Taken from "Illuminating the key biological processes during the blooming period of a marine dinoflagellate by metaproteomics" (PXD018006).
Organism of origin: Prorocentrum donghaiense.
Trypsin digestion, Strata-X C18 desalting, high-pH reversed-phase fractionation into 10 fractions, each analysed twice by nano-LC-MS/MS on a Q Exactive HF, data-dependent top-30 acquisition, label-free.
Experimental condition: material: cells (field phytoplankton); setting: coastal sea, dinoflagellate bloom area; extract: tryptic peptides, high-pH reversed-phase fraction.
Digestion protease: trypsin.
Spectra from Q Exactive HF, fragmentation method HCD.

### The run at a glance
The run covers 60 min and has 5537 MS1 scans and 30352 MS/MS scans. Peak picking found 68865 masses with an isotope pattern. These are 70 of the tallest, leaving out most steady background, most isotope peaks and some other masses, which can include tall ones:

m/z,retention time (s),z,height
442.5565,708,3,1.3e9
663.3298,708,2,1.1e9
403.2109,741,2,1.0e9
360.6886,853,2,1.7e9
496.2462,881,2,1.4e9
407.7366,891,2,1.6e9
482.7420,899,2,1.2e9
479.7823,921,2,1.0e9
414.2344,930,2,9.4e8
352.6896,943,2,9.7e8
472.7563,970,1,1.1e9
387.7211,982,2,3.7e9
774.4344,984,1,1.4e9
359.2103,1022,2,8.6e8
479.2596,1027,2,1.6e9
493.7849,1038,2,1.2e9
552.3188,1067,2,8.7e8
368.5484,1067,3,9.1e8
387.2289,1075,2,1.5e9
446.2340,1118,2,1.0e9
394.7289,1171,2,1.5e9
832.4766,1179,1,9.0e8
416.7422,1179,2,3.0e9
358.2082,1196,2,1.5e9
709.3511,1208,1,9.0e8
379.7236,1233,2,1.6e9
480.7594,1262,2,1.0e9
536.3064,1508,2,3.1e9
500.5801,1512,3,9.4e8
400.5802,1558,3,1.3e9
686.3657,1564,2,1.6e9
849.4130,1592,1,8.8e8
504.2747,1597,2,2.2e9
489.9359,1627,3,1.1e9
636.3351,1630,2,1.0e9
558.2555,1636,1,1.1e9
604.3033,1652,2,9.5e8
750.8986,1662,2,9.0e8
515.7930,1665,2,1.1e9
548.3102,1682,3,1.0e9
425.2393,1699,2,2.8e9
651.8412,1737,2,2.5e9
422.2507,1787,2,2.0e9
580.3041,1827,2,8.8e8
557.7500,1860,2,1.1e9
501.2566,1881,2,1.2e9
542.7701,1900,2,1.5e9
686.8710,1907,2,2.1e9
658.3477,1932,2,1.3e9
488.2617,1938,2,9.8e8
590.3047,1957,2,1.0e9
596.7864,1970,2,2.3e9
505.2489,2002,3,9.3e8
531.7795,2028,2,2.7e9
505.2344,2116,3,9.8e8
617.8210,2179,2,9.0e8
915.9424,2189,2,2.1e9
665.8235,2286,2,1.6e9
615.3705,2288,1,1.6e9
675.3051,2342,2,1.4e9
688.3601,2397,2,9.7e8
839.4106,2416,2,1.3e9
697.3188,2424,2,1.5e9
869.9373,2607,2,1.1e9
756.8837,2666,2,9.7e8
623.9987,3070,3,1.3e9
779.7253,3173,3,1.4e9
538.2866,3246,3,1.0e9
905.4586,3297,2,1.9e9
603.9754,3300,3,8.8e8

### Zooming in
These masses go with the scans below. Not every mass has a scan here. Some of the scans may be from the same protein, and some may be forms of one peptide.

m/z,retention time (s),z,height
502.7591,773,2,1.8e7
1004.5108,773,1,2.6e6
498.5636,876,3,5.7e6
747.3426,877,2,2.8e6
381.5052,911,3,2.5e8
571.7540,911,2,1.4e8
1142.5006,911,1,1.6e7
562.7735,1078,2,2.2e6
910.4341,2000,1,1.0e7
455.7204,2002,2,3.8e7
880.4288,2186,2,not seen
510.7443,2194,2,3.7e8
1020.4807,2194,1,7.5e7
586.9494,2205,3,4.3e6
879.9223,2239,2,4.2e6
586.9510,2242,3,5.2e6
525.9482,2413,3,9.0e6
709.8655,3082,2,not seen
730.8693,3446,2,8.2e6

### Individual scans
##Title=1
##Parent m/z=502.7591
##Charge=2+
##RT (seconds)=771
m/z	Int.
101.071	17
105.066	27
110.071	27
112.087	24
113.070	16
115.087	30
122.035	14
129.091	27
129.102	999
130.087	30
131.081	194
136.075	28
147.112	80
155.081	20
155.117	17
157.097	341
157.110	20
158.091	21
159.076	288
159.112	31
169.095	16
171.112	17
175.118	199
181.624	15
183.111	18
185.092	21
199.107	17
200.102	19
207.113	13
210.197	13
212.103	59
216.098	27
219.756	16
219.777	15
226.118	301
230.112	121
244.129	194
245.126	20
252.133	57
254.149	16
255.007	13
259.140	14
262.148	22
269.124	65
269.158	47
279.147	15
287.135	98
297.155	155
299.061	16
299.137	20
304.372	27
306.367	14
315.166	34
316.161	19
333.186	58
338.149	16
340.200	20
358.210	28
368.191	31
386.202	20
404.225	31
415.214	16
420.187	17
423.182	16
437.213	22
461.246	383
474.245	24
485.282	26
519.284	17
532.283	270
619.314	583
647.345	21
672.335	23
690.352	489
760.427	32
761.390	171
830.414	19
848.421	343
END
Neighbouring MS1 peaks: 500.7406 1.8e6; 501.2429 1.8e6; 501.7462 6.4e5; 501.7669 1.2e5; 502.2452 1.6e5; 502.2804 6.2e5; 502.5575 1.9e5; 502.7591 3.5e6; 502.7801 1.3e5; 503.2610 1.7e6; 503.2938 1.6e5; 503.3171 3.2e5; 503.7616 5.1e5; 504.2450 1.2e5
Peptide call: GVSAASAGAASR, confident
Fragment annotation: 112.09 is Imm-R-NH3, 129.10 is a2, 131.08 is SA-CO internal, 157.10 is b2, 157.11 is y1-H2O, 158.09 is y1-NH3, 159.08 is SA internal, 175.12 is y1, 200.10 is AGA internal, 212.10 is SAA-H2O internal, 216.10 is SAG internal, 226.12 is b3-H2O, 230.11 is SAA internal, 244.13 is b3, 245.13 is y2-NH3, 262.15 is y2, 287.14 is ASAG internal, 297.16 is b4-H2O, 315.17 is b4, 316.16 is y3-NH3, 333.19 is y3, 358.21 is a5, 368.19 is b5-H2O, 386.20 is b5, 404.23 is y4, 461.25 is y5, 474.25 is y11++, 532.28 is y6, 619.31 is y7, 672.34 is b9, 690.35 is y8, 761.39 is y9, 848.42 is y10

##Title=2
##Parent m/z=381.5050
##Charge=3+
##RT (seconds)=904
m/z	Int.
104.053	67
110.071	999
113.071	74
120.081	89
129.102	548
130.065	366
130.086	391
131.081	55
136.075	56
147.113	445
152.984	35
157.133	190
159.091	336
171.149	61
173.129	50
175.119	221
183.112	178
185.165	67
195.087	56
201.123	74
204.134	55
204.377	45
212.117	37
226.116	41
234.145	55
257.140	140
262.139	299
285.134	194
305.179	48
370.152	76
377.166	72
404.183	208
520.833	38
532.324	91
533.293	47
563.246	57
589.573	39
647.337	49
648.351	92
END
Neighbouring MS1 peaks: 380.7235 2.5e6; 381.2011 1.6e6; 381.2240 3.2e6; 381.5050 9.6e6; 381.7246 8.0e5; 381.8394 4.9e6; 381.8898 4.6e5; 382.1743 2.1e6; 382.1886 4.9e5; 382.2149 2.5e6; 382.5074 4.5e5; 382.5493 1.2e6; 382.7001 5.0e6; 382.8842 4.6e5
Peptide call: HFHGTWDDK, probable
Fragment annotation: 110.07 is Imm-H, 120.08 is Imm-F, 129.10 is y1-H2O, 130.09 is y1-NH3, 147.11 is y1, 159.09 is Imm-W, 195.09 is HG internal, 257.14 is a2, 262.14 is y2, 285.13 is b2, 377.17 is y3, 404.18 is b3-H2O, 563.25 is y4

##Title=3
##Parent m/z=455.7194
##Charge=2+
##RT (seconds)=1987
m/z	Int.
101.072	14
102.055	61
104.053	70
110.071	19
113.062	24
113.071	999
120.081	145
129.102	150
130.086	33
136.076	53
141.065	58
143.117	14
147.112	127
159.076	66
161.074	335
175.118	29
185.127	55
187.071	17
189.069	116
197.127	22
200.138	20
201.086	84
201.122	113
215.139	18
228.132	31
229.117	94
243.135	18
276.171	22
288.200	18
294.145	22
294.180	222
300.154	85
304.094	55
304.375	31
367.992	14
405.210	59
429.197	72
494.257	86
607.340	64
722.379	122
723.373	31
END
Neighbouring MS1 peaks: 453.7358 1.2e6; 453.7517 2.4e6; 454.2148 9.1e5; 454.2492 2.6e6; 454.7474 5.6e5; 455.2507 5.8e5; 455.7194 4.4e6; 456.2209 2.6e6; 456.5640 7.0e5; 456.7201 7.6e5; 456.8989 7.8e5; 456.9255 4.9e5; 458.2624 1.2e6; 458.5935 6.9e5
Peptide call: GMDLAEFK, confident
Fragment annotation: 102.06 is Imm-E, 104.05 is Imm-M, 120.08 is Imm-F, 129.10 is y1-H2O, 130.09 is y1-NH3, 147.11 is y1, 161.07 is a2, 189.07 is b2, 276.17 is y2-H2O, 294.18 is y2, 300.15 is DLA internal, 304.09 is b3, 405.21 is y3-H2O, 429.20 is DLAE internal, 494.26 is y4, 607.34 is y5, 722.38 is y6

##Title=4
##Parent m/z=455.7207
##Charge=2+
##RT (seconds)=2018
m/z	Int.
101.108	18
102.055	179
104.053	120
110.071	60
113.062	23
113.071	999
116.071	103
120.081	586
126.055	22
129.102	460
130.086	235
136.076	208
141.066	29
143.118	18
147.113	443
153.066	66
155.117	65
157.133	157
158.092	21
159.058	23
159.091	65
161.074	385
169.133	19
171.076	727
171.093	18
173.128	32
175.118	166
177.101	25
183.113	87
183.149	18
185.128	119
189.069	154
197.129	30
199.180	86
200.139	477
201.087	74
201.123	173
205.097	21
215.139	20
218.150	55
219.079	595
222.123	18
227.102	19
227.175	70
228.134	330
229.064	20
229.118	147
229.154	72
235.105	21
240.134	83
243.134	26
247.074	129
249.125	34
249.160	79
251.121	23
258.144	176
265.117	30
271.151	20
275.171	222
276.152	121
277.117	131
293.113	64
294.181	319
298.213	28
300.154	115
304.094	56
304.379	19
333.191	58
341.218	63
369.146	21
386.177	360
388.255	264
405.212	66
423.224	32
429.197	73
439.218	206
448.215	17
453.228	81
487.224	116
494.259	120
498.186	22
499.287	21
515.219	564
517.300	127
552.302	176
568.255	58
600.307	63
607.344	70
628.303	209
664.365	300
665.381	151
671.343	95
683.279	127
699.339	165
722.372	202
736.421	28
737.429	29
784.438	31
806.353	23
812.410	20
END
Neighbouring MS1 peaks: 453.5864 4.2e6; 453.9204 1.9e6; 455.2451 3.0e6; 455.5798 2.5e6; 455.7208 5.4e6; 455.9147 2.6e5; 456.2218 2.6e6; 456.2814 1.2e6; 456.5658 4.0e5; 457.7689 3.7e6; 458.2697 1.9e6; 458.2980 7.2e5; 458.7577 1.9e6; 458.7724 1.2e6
The same precursor as scan 3. Recurring here: scan 3's b2, b3, y1, y2, y4, y5 and y6.
Peptide call: GMDLAEFK, confident
Fragment annotation: 101.11 is Imm-K, 102.06 is Imm-E, 104.05 is Imm-M, 120.08 is Imm-F, 129.10 is y1-H2O, 130.09 is y1-NH3, 147.11 is y1, 161.07 is a2, 189.07 is b2, 294.18 is y2, 300.15 is DLA internal, 304.09 is b3, 405.21 is y3-H2O, 423.22 is y3, 429.20 is DLAE internal, 494.26 is y4, 607.34 is y5, 722.37 is y6

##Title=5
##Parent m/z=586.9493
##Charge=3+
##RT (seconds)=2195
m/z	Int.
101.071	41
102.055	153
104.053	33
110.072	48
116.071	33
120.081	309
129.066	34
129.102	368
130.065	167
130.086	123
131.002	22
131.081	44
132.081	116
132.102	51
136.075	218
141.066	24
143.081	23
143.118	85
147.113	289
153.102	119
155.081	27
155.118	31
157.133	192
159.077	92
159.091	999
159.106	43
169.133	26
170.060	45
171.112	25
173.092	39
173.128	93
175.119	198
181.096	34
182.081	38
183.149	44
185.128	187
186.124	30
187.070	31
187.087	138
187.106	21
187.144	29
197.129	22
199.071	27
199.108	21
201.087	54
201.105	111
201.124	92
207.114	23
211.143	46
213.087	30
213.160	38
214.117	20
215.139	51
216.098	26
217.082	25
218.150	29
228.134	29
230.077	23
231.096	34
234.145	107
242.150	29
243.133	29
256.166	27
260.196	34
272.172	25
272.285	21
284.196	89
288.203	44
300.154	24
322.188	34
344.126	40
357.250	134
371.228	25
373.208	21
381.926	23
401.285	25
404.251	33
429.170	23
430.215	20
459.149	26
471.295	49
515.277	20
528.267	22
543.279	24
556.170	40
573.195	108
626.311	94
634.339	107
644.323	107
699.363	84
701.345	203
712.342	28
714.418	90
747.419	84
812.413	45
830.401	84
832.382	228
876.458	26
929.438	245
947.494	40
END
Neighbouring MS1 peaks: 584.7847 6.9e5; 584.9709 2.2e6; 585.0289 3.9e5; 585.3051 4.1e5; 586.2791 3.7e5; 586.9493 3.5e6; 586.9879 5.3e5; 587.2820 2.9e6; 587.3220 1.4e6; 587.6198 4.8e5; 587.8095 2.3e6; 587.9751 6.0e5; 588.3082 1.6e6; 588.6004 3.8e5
Peptide call: KIEDGTWPMDDNPLK, confident
Fragment annotation: 102.06 is Imm-E, 104.05 is Imm-M, 129.10 is y1-H2O, 130.09 is y1-NH3, 147.11 is y1, 159.09 is Imm-W, 260.20 is y2, 344.13 is PMD internal, 357.25 is y3, 371.23 is b3, 471.30 is y4, 543.28 is b5, 573.20 is PMDDN internal, 626.31 is b6-H2O, 644.32 is b6, 701.35 is y6, 830.40 is b7, 832.38 is y7, 929.44 is y8

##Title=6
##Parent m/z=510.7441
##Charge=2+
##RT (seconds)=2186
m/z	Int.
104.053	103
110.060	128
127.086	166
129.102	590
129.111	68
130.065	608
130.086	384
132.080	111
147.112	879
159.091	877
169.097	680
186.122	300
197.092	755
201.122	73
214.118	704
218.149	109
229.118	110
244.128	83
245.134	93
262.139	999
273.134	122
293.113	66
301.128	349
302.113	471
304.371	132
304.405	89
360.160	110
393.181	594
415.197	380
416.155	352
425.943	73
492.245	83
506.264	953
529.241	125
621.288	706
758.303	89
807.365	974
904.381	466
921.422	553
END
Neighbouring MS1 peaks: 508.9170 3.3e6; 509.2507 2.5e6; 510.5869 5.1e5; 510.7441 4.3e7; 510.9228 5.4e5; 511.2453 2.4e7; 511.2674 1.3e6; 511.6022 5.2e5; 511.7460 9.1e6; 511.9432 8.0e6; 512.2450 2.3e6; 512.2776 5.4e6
Peptide call: VNWDLMDK, confident
Fragment annotation: 104.05 is Imm-M, 129.10 is y1-H2O, 130.09 is y1-NH3, 147.11 is y1, 159.09 is Imm-W, 186.12 is a2, 197.09 is b2-NH3, 201.12 is DL-CO internal, 214.12 is b2, 229.12 is DL internal, 244.13 is y2-H2O, 262.14 is y2, 273.13 is NW-CO internal, 301.13 is NW internal, 302.11 is WD internal, 360.16 is DLM internal, 393.18 is y3, 415.20 is WDL internal, 416.16 is NWD internal, 506.26 is y4, 529.24 is NWDL internal, 621.29 is y5, 807.37 is y6, 904.38 is y7-NH3, 921.42 is y7

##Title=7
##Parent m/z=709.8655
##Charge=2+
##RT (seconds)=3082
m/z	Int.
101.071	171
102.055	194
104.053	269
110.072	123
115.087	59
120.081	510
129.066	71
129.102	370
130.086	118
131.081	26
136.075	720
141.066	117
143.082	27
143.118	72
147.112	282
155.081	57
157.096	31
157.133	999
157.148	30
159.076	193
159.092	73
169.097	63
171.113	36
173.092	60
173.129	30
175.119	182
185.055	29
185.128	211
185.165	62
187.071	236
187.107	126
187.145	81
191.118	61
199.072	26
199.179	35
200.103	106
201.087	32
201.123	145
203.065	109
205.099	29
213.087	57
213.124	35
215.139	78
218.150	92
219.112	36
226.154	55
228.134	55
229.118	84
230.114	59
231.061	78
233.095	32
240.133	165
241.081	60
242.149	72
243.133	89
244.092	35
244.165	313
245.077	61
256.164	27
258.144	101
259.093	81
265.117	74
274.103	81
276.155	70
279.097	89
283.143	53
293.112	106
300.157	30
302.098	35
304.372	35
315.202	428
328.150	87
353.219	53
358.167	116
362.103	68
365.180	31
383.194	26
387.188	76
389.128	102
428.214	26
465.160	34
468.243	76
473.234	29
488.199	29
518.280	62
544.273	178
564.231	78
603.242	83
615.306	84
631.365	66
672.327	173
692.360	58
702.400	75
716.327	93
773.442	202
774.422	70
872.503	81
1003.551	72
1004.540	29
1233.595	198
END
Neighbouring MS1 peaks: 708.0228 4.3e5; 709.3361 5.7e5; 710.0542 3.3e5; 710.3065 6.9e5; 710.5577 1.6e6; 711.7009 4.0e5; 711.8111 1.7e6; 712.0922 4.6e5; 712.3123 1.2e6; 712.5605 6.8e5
Peptide call: AIDDMVAALLEEK isolated at M+1, confident
Fragment annotation: 102.06 is Imm-E, 104.05 is Imm-M, 129.10 is y1-H2O, 130.09 is y1-NH3, 147.11 is y1, 157.13 is a2, 185.13 is b2, 242.15 is VAA internal, 256.16 is AAL internal, 258.14 is y2-H2O, 276.16 is y2, 300.16 is b3, 362.10 is DDM internal, 387.19 is y3-H2O, 518.28 is y4, 631.37 is y5, 702.40 is y6, 716.33 is b7, 773.44 is y7, 872.50 is y8, 1003.55 is y9, 1233.60 is y11

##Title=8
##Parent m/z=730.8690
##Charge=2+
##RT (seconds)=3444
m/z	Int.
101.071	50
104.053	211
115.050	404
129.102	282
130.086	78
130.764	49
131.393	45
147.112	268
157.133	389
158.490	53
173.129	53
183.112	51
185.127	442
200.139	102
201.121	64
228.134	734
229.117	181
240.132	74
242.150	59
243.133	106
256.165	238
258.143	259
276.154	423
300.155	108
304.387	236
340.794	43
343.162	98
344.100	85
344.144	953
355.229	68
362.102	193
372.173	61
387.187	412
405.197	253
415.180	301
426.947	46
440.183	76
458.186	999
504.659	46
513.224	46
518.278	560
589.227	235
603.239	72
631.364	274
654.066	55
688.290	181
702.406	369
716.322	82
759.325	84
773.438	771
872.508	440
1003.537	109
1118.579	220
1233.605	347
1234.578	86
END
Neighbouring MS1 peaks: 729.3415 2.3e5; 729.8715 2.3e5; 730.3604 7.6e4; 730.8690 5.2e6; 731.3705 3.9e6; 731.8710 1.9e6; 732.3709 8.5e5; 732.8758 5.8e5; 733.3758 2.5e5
Peptide call: [Carbamyl]-AIDDMVAALLEEK, probable
Fragment annotation: 104.05 is Imm-M, 115.05 is b1, 129.10 is y1-H2O, 130.09 is y1-NH3, 147.11 is y1, 157.13 is AL-CO internal, 185.13 is AL internal, 200.14 is a2, 201.12 is ID-CO internal, 228.13 is b2, 229.12 is ID internal, 242.15 is VAA internal, 243.13 is LE internal, 256.17 is AAL internal, 258.14 is y2-H2O, 276.15 is y2, 343.16 is b3, 344.14 is IDD internal, 362.10 is DDM internal, 372.17 is LEE internal, 387.19 is y3-H2O, 405.20 is y3, 440.18 is b4-H2O, 458.19 is b4, 518.28 is y4, 589.23 is b5, 631.36 is y5, 688.29 is b6, 702.41 is y6, 759.33 is b7, 773.44 is y7, 872.51 is y8, 1003.54 is y9, 1118.58 is y10, 1233.61 is y11

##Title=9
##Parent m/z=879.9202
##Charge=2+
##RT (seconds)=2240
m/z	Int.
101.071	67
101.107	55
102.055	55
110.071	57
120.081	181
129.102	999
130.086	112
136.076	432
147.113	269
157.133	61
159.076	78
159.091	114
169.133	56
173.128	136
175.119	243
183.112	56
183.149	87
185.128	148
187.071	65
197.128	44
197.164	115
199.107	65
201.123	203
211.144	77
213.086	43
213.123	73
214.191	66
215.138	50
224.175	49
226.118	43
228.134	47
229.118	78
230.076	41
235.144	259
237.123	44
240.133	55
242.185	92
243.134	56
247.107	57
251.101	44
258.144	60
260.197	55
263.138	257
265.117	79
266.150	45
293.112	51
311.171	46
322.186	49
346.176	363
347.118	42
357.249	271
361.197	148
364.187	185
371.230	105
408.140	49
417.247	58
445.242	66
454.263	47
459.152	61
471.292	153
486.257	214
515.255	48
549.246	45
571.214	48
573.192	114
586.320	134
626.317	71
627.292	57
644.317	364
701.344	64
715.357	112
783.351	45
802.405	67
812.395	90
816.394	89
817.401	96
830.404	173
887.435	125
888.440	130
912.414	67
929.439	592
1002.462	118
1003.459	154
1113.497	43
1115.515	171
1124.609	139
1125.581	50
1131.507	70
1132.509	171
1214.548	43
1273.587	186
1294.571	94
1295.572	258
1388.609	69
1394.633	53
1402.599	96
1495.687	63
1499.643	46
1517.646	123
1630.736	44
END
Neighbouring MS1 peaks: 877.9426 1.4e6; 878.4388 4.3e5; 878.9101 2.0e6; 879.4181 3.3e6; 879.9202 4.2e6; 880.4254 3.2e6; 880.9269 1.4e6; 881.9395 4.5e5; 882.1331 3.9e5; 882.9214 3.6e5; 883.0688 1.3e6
The same neutral mass as scan 5, in a different charge state. The peaks in common include that scan's b6, b7, y1, y2, y3, y4, y6 and y8.
Peptide call: KIEDGTWPMDDNPLK, confident
Fragment annotation: 101.11 is a1, 102.06 is Imm-E, 129.10 is y1-H2O, 130.09 is y1-NH3, 147.11 is y1, 159.09 is Imm-W, 214.19 is a2, 224.18 is b2-H2O, 242.19 is b2, 260.20 is y2, 357.25 is y3, 371.23 is b3, 454.26 is y4-NH3, 459.15 is PMDD internal, 471.29 is y4, 486.26 is b4, 586.32 is y5, 626.32 is b6-H2O, 627.29 is b6-NH3, 644.32 is b6, 701.34 is y6, 802.41 is a7, 812.40 is b7-H2O, 830.40 is b7, 912.41 is y8-NH3, 929.44 is y8, 1115.52 is y9, 1273.59 is y11, 1388.61 is y12, 1402.60 is b12, 1499.64 is b13, 1517.65 is y13, 1630.74 is y14

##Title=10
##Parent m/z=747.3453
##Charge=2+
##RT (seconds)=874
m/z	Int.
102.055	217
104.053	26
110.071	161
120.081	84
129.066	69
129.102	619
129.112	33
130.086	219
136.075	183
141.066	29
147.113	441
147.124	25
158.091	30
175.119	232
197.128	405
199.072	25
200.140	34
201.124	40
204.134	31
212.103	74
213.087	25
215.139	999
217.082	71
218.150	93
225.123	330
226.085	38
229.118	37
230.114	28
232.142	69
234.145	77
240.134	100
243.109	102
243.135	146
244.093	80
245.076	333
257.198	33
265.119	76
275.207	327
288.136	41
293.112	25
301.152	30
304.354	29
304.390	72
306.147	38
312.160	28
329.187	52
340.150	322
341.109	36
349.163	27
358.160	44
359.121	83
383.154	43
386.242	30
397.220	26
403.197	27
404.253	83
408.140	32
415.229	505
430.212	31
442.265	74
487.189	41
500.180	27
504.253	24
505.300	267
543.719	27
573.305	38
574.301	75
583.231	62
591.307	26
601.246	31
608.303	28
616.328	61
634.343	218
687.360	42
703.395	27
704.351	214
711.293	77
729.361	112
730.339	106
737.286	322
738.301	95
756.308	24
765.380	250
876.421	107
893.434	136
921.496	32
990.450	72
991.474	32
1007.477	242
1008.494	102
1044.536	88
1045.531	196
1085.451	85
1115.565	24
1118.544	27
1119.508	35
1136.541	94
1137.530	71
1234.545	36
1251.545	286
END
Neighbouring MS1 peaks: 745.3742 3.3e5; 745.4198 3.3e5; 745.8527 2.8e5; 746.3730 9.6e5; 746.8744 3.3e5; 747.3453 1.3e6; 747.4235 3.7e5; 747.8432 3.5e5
Peptide call: ELDENQMETEKK, confident
Fragment annotation: 102.06 is a1, 104.05 is Imm-M, 129.10 is y1-H2O, 130.09 is y1-NH3, 147.11 is y1, 201.12 is LD-CO internal, 215.14 is a2, 217.08 is DE-CO internal, 225.12 is b2-H2O, 229.12 is LD internal, 243.11 is NQ internal, 243.14 is b2, 244.09 is EN internal, 245.08 is DE internal, 257.20 is y2-H2O, 275.21 is y2, 340.15 is b3-H2O, 341.11 is DEN-H2O internal, 358.16 is b3, 359.12 is DEN internal, 386.24 is y3-H2O, 404.25 is y3, 504.25 is y8++, 505.30 is y4, 583.23 is b5-H2O, 601.25 is b5, 616.33 is y5-H2O, 634.34 is y5, 711.29 is b6-H2O, 765.38 is y6, 876.42 is y7-NH3, 893.43 is y7, 990.45 is y8-NH3, 1007.48 is y8, 1119.51 is y9-NH3, 1136.54 is y9, 1234.55 is y10-NH3, 1251.55 is y10

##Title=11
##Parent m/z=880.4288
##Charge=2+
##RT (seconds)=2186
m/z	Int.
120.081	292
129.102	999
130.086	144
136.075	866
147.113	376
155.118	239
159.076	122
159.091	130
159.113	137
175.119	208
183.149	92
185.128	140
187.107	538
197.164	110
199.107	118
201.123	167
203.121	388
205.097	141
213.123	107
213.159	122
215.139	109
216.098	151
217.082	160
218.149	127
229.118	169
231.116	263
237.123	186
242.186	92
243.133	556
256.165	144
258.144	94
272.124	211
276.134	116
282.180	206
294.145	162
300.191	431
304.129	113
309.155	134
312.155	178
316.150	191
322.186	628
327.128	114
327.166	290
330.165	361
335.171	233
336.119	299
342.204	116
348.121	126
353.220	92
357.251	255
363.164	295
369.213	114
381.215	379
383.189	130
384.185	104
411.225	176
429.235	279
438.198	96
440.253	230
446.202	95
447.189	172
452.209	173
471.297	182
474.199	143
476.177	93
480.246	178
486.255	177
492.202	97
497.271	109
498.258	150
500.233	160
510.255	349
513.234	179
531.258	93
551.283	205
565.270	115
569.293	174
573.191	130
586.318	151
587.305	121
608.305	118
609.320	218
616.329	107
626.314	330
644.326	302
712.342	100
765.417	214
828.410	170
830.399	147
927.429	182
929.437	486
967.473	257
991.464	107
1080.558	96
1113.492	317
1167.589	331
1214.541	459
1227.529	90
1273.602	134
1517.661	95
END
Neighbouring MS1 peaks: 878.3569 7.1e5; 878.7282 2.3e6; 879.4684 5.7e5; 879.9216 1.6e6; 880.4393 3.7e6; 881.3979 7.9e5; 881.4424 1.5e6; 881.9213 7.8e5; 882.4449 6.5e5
Peptide call: KIEDGTWPMDDNPLK isolated at M+1, confident
Fragment annotation: 129.10 is y1-H2O, 130.09 is y1-NH3, 147.11 is y1, 159.09 is Imm-W, 242.19 is b2, 353.22 is b3-H2O, 357.25 is y3, 471.30 is y4, 486.26 is b4, 569.29 is y5-NH3, 586.32 is y5, 616.33 is a6, 626.31 is b6-H2O, 644.33 is b6, 830.40 is b7, 929.44 is y8, 1273.60 is y11, 1517.66 is y13

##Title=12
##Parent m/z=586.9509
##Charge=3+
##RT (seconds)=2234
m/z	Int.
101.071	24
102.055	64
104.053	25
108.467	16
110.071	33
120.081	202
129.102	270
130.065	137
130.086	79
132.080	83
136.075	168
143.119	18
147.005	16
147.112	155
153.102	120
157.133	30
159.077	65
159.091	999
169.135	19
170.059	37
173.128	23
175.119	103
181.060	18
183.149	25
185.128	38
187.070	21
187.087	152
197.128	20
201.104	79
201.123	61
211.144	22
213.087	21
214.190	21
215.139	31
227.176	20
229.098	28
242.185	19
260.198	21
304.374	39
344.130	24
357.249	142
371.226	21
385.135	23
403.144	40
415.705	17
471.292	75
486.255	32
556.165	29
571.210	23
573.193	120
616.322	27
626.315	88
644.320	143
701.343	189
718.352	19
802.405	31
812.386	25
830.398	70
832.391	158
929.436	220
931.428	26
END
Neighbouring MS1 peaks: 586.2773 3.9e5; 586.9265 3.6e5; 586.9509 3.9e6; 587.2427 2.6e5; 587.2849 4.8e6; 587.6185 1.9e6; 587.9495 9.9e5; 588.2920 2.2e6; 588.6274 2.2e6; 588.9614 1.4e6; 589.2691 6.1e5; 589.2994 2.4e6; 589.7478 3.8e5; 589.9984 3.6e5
Same precursor as scan 5. The peaks in common include that scan's b7, y1, y2, y3, y4, y6, y7 and y8.
Peptide call: KIEDGTWPMDDNPLK, confident
Fragment annotation: 102.06 is Imm-E, 104.05 is Imm-M, 129.10 is y1-H2O, 130.09 is y1-NH3, 147.11 is y1, 159.08 is GT internal, 159.09 is Imm-W, 183.15 is PL-CO internal, 201.10 is PM-CO internal, 211.14 is PL internal, 214.19 is a2, 229.10 is PM internal, 242.19 is b2, 260.20 is y2, 357.25 is y3, 371.23 is b3, 403.14 is EDGT internal, 415.71 is b7++, 471.29 is y4, 486.26 is b4, 573.19 is PMDDN internal, 626.32 is b6-H2O, 644.32 is b6, 701.34 is y6, 802.41 is a7, 812.39 is b7-H2O, 830.40 is b7, 832.39 is y7, 929.44 is y8

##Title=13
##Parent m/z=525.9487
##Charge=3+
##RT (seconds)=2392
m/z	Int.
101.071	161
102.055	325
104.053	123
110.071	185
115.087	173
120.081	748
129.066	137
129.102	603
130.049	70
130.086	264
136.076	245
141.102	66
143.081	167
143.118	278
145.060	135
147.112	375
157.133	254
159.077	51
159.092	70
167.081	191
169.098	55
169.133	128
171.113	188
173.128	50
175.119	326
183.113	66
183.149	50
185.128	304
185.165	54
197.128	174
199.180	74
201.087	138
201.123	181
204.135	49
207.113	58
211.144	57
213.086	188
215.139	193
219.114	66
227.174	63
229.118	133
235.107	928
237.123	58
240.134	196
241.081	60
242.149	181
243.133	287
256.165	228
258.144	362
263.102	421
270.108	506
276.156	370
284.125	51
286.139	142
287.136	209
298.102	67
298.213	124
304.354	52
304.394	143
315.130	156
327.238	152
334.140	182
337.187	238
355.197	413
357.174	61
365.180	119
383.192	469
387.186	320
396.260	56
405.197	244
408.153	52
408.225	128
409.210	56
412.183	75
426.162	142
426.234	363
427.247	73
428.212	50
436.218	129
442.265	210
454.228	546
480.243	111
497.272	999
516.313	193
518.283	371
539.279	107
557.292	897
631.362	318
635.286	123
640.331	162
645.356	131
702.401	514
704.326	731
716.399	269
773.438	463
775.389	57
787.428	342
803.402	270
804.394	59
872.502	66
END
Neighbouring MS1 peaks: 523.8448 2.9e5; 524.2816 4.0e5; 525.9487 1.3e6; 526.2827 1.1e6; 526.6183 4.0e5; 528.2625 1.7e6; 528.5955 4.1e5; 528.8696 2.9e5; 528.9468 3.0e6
Against scan 8, this peptide measures about 115.10 Da heavier. The peaks in common include that scan's y1, y2, y3, y4, y5, y6, y7 and y8. Moved by the same mass: that scan's b5 to 704.33 (b6 here), b6 to 803.40 (b7 here).
Peptide call: K[Methyl]AIDDM[Oxidation]VAALLEEK, likely; KAID[Methyl]DM[Oxidation]VAALLEEK, unlikely
Same sequence; the site is what is uncertain.
Fragment annotation for the first candidate: 102.06 is Imm-E, 104.05 is Imm-M, 129.10 is y1-H2O, 130.09 is y1-NH3, 147.11 is y1, 197.13 is b2-NH3, 242.15 is VAA internal, 256.17 is AAL internal, 258.14 is y2-H2O, 276.16 is y2, 298.21 is ALL internal, 327.24 is b3, 387.19 is y3-H2O, 405.20 is y3, 442.27 is b4, 518.28 is y4, 539.28 is b5-H2O, 557.29 is b5, 631.36 is y5, 640.33 is b6-CH4SO, 702.40 is y6, 704.33 is b6, 773.44 is y7, 803.40 is b7, 872.50 is y8

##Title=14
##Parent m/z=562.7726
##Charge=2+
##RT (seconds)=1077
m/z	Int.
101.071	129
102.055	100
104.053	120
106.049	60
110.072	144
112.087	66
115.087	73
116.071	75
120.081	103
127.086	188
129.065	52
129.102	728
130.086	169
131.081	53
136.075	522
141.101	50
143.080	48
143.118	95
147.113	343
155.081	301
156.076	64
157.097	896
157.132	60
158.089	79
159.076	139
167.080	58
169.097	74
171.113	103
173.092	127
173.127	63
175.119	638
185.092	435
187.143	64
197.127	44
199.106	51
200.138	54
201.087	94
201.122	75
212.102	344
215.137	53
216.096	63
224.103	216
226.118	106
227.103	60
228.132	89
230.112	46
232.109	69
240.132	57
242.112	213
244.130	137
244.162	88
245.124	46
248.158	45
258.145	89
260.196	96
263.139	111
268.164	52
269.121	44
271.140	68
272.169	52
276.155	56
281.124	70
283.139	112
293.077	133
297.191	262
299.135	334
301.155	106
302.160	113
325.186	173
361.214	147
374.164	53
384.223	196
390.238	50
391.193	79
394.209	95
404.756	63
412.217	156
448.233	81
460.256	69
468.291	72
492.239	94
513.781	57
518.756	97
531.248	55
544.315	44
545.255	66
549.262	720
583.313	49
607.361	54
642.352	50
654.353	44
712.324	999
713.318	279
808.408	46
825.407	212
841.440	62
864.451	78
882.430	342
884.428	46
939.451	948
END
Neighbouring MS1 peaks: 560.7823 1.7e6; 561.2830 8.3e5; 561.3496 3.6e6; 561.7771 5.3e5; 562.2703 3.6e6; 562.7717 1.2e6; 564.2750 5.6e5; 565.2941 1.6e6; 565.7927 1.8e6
Peptide call: SPGGLYGTSER isolated at M+1, confident
Fragment annotation: 102.06 is Imm-E, 112.09 is Imm-R-NH3, 127.09 is PG-CO internal, 131.08 is GT-CO internal, 136.08 is Imm-Y, 143.12 is GL-CO internal, 155.08 is PG internal, 157.10 is a2, 159.08 is GT internal, 167.08 is b2-H2O, 171.11 is GL internal, 175.12 is y1, 185.09 is b2, 212.10 is PGG internal, 224.10 is b3-H2O, 228.13 is GGL internal, 242.11 is b3, 271.14 is a4, 281.12 is b4-H2O, 299.14 is b4, 325.19 is PGGL internal, 374.16 is y3-NH3, 384.22 is a5, 391.19 is y3, 394.21 is b5-H2O, 412.22 is b5, 492.24 is y4, 518.76 is y10++, 531.25 is y5-H2O, 549.26 is y5, 712.32 is y6, 825.41 is y7, 882.43 is y8, 939.45 is y9

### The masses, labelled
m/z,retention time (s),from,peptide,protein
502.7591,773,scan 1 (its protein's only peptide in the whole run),GVSAASAGAASR,FAD-dependent oxidoreductase 2 FAD-binding domain-containing protein (A0ABN9XX53) (rests on one peptide)
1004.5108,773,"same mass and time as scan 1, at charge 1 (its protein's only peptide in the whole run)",GVSAASAGAASR,FAD-dependent oxidoreductase 2 FAD-binding domain-containing protein (A0ABN9XX53) (rests on one peptide)
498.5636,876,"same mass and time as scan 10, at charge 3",ELDENQMETEKK,Uncharacterized protein (A0ABN9UWM6)
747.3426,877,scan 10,ELDENQMETEKK,Uncharacterized protein (A0ABN9UWM6)
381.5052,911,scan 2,HFHGTWDDK,Uncharacterized protein (A0ABN9QV20)
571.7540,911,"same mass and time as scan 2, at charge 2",HFHGTWDDK,Uncharacterized protein (A0ABN9QV20)
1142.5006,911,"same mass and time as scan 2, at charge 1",HFHGTWDDK,Uncharacterized protein (A0ABN9QV20)
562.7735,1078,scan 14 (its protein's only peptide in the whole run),SPGGLYGTSER isolated at M+1,Deacetylase sirtuin-type domain-containing protein (A0ABN9YGX2) (rests on one peptide)
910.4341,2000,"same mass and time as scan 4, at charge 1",GMDLAEFK,Glycine cleavage system P protein (A0ABN9S0G3)
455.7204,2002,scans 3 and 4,GMDLAEFK,Glycine cleavage system P protein (A0ABN9S0G3)
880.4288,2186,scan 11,KIEDGTWPMDDNPLK isolated at M+1,Glycine cleavage system P protein (A0ABN9S0G3)
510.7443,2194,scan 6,VNWDLMDK,Uncharacterized protein (A0ABN9QV20)
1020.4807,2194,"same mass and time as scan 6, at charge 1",VNWDLMDK,Uncharacterized protein (A0ABN9QV20)
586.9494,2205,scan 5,KIEDGTWPMDDNPLK,Glycine cleavage system P protein (A0ABN9S0G3)
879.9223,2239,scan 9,KIEDGTWPMDDNPLK,Glycine cleavage system P protein (A0ABN9S0G3)
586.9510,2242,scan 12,KIEDGTWPMDDNPLK,Glycine cleavage system P protein (A0ABN9S0G3)
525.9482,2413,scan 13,K[Methyl]AIDDM[Oxidation]VAALLEEK (site uncertain),Uncharacterized protein (A0ABN9UWM6)
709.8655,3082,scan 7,AIDDMVAALLEEK isolated at M+1,Uncharacterized protein (A0ABN9UWM6)
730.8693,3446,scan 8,[Carbamyl]-AIDDMVAALLEEK,Uncharacterized protein (A0ABN9UWM6)

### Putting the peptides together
- Scans 2 and 6: 2 peptides of Uncharacterized protein (PCOR1329_LOCUS14948, A0ABN9QV20, Prorocentrum cordatum). These scans cover residues 92-100 and 633-640 of its 651 residues.
- Scans 3, 4, 5, 9, 11 and 12: 2 peptides of Glycine cleavage system P protein (PCOR1329_LOCUS24874, A0ABN9S0G3, Prorocentrum cordatum). These scans cover residues 635-642 and 889-903 of its 961 residues.
- Scans 7, 8, 10 and 13: 3 peptides of Uncharacterized protein (PCOR1329_LOCUS51780, A0ABN9UWM6, Prorocentrum cordatum). These scans cover residues 76-89 and 102-113 of its 117 residues.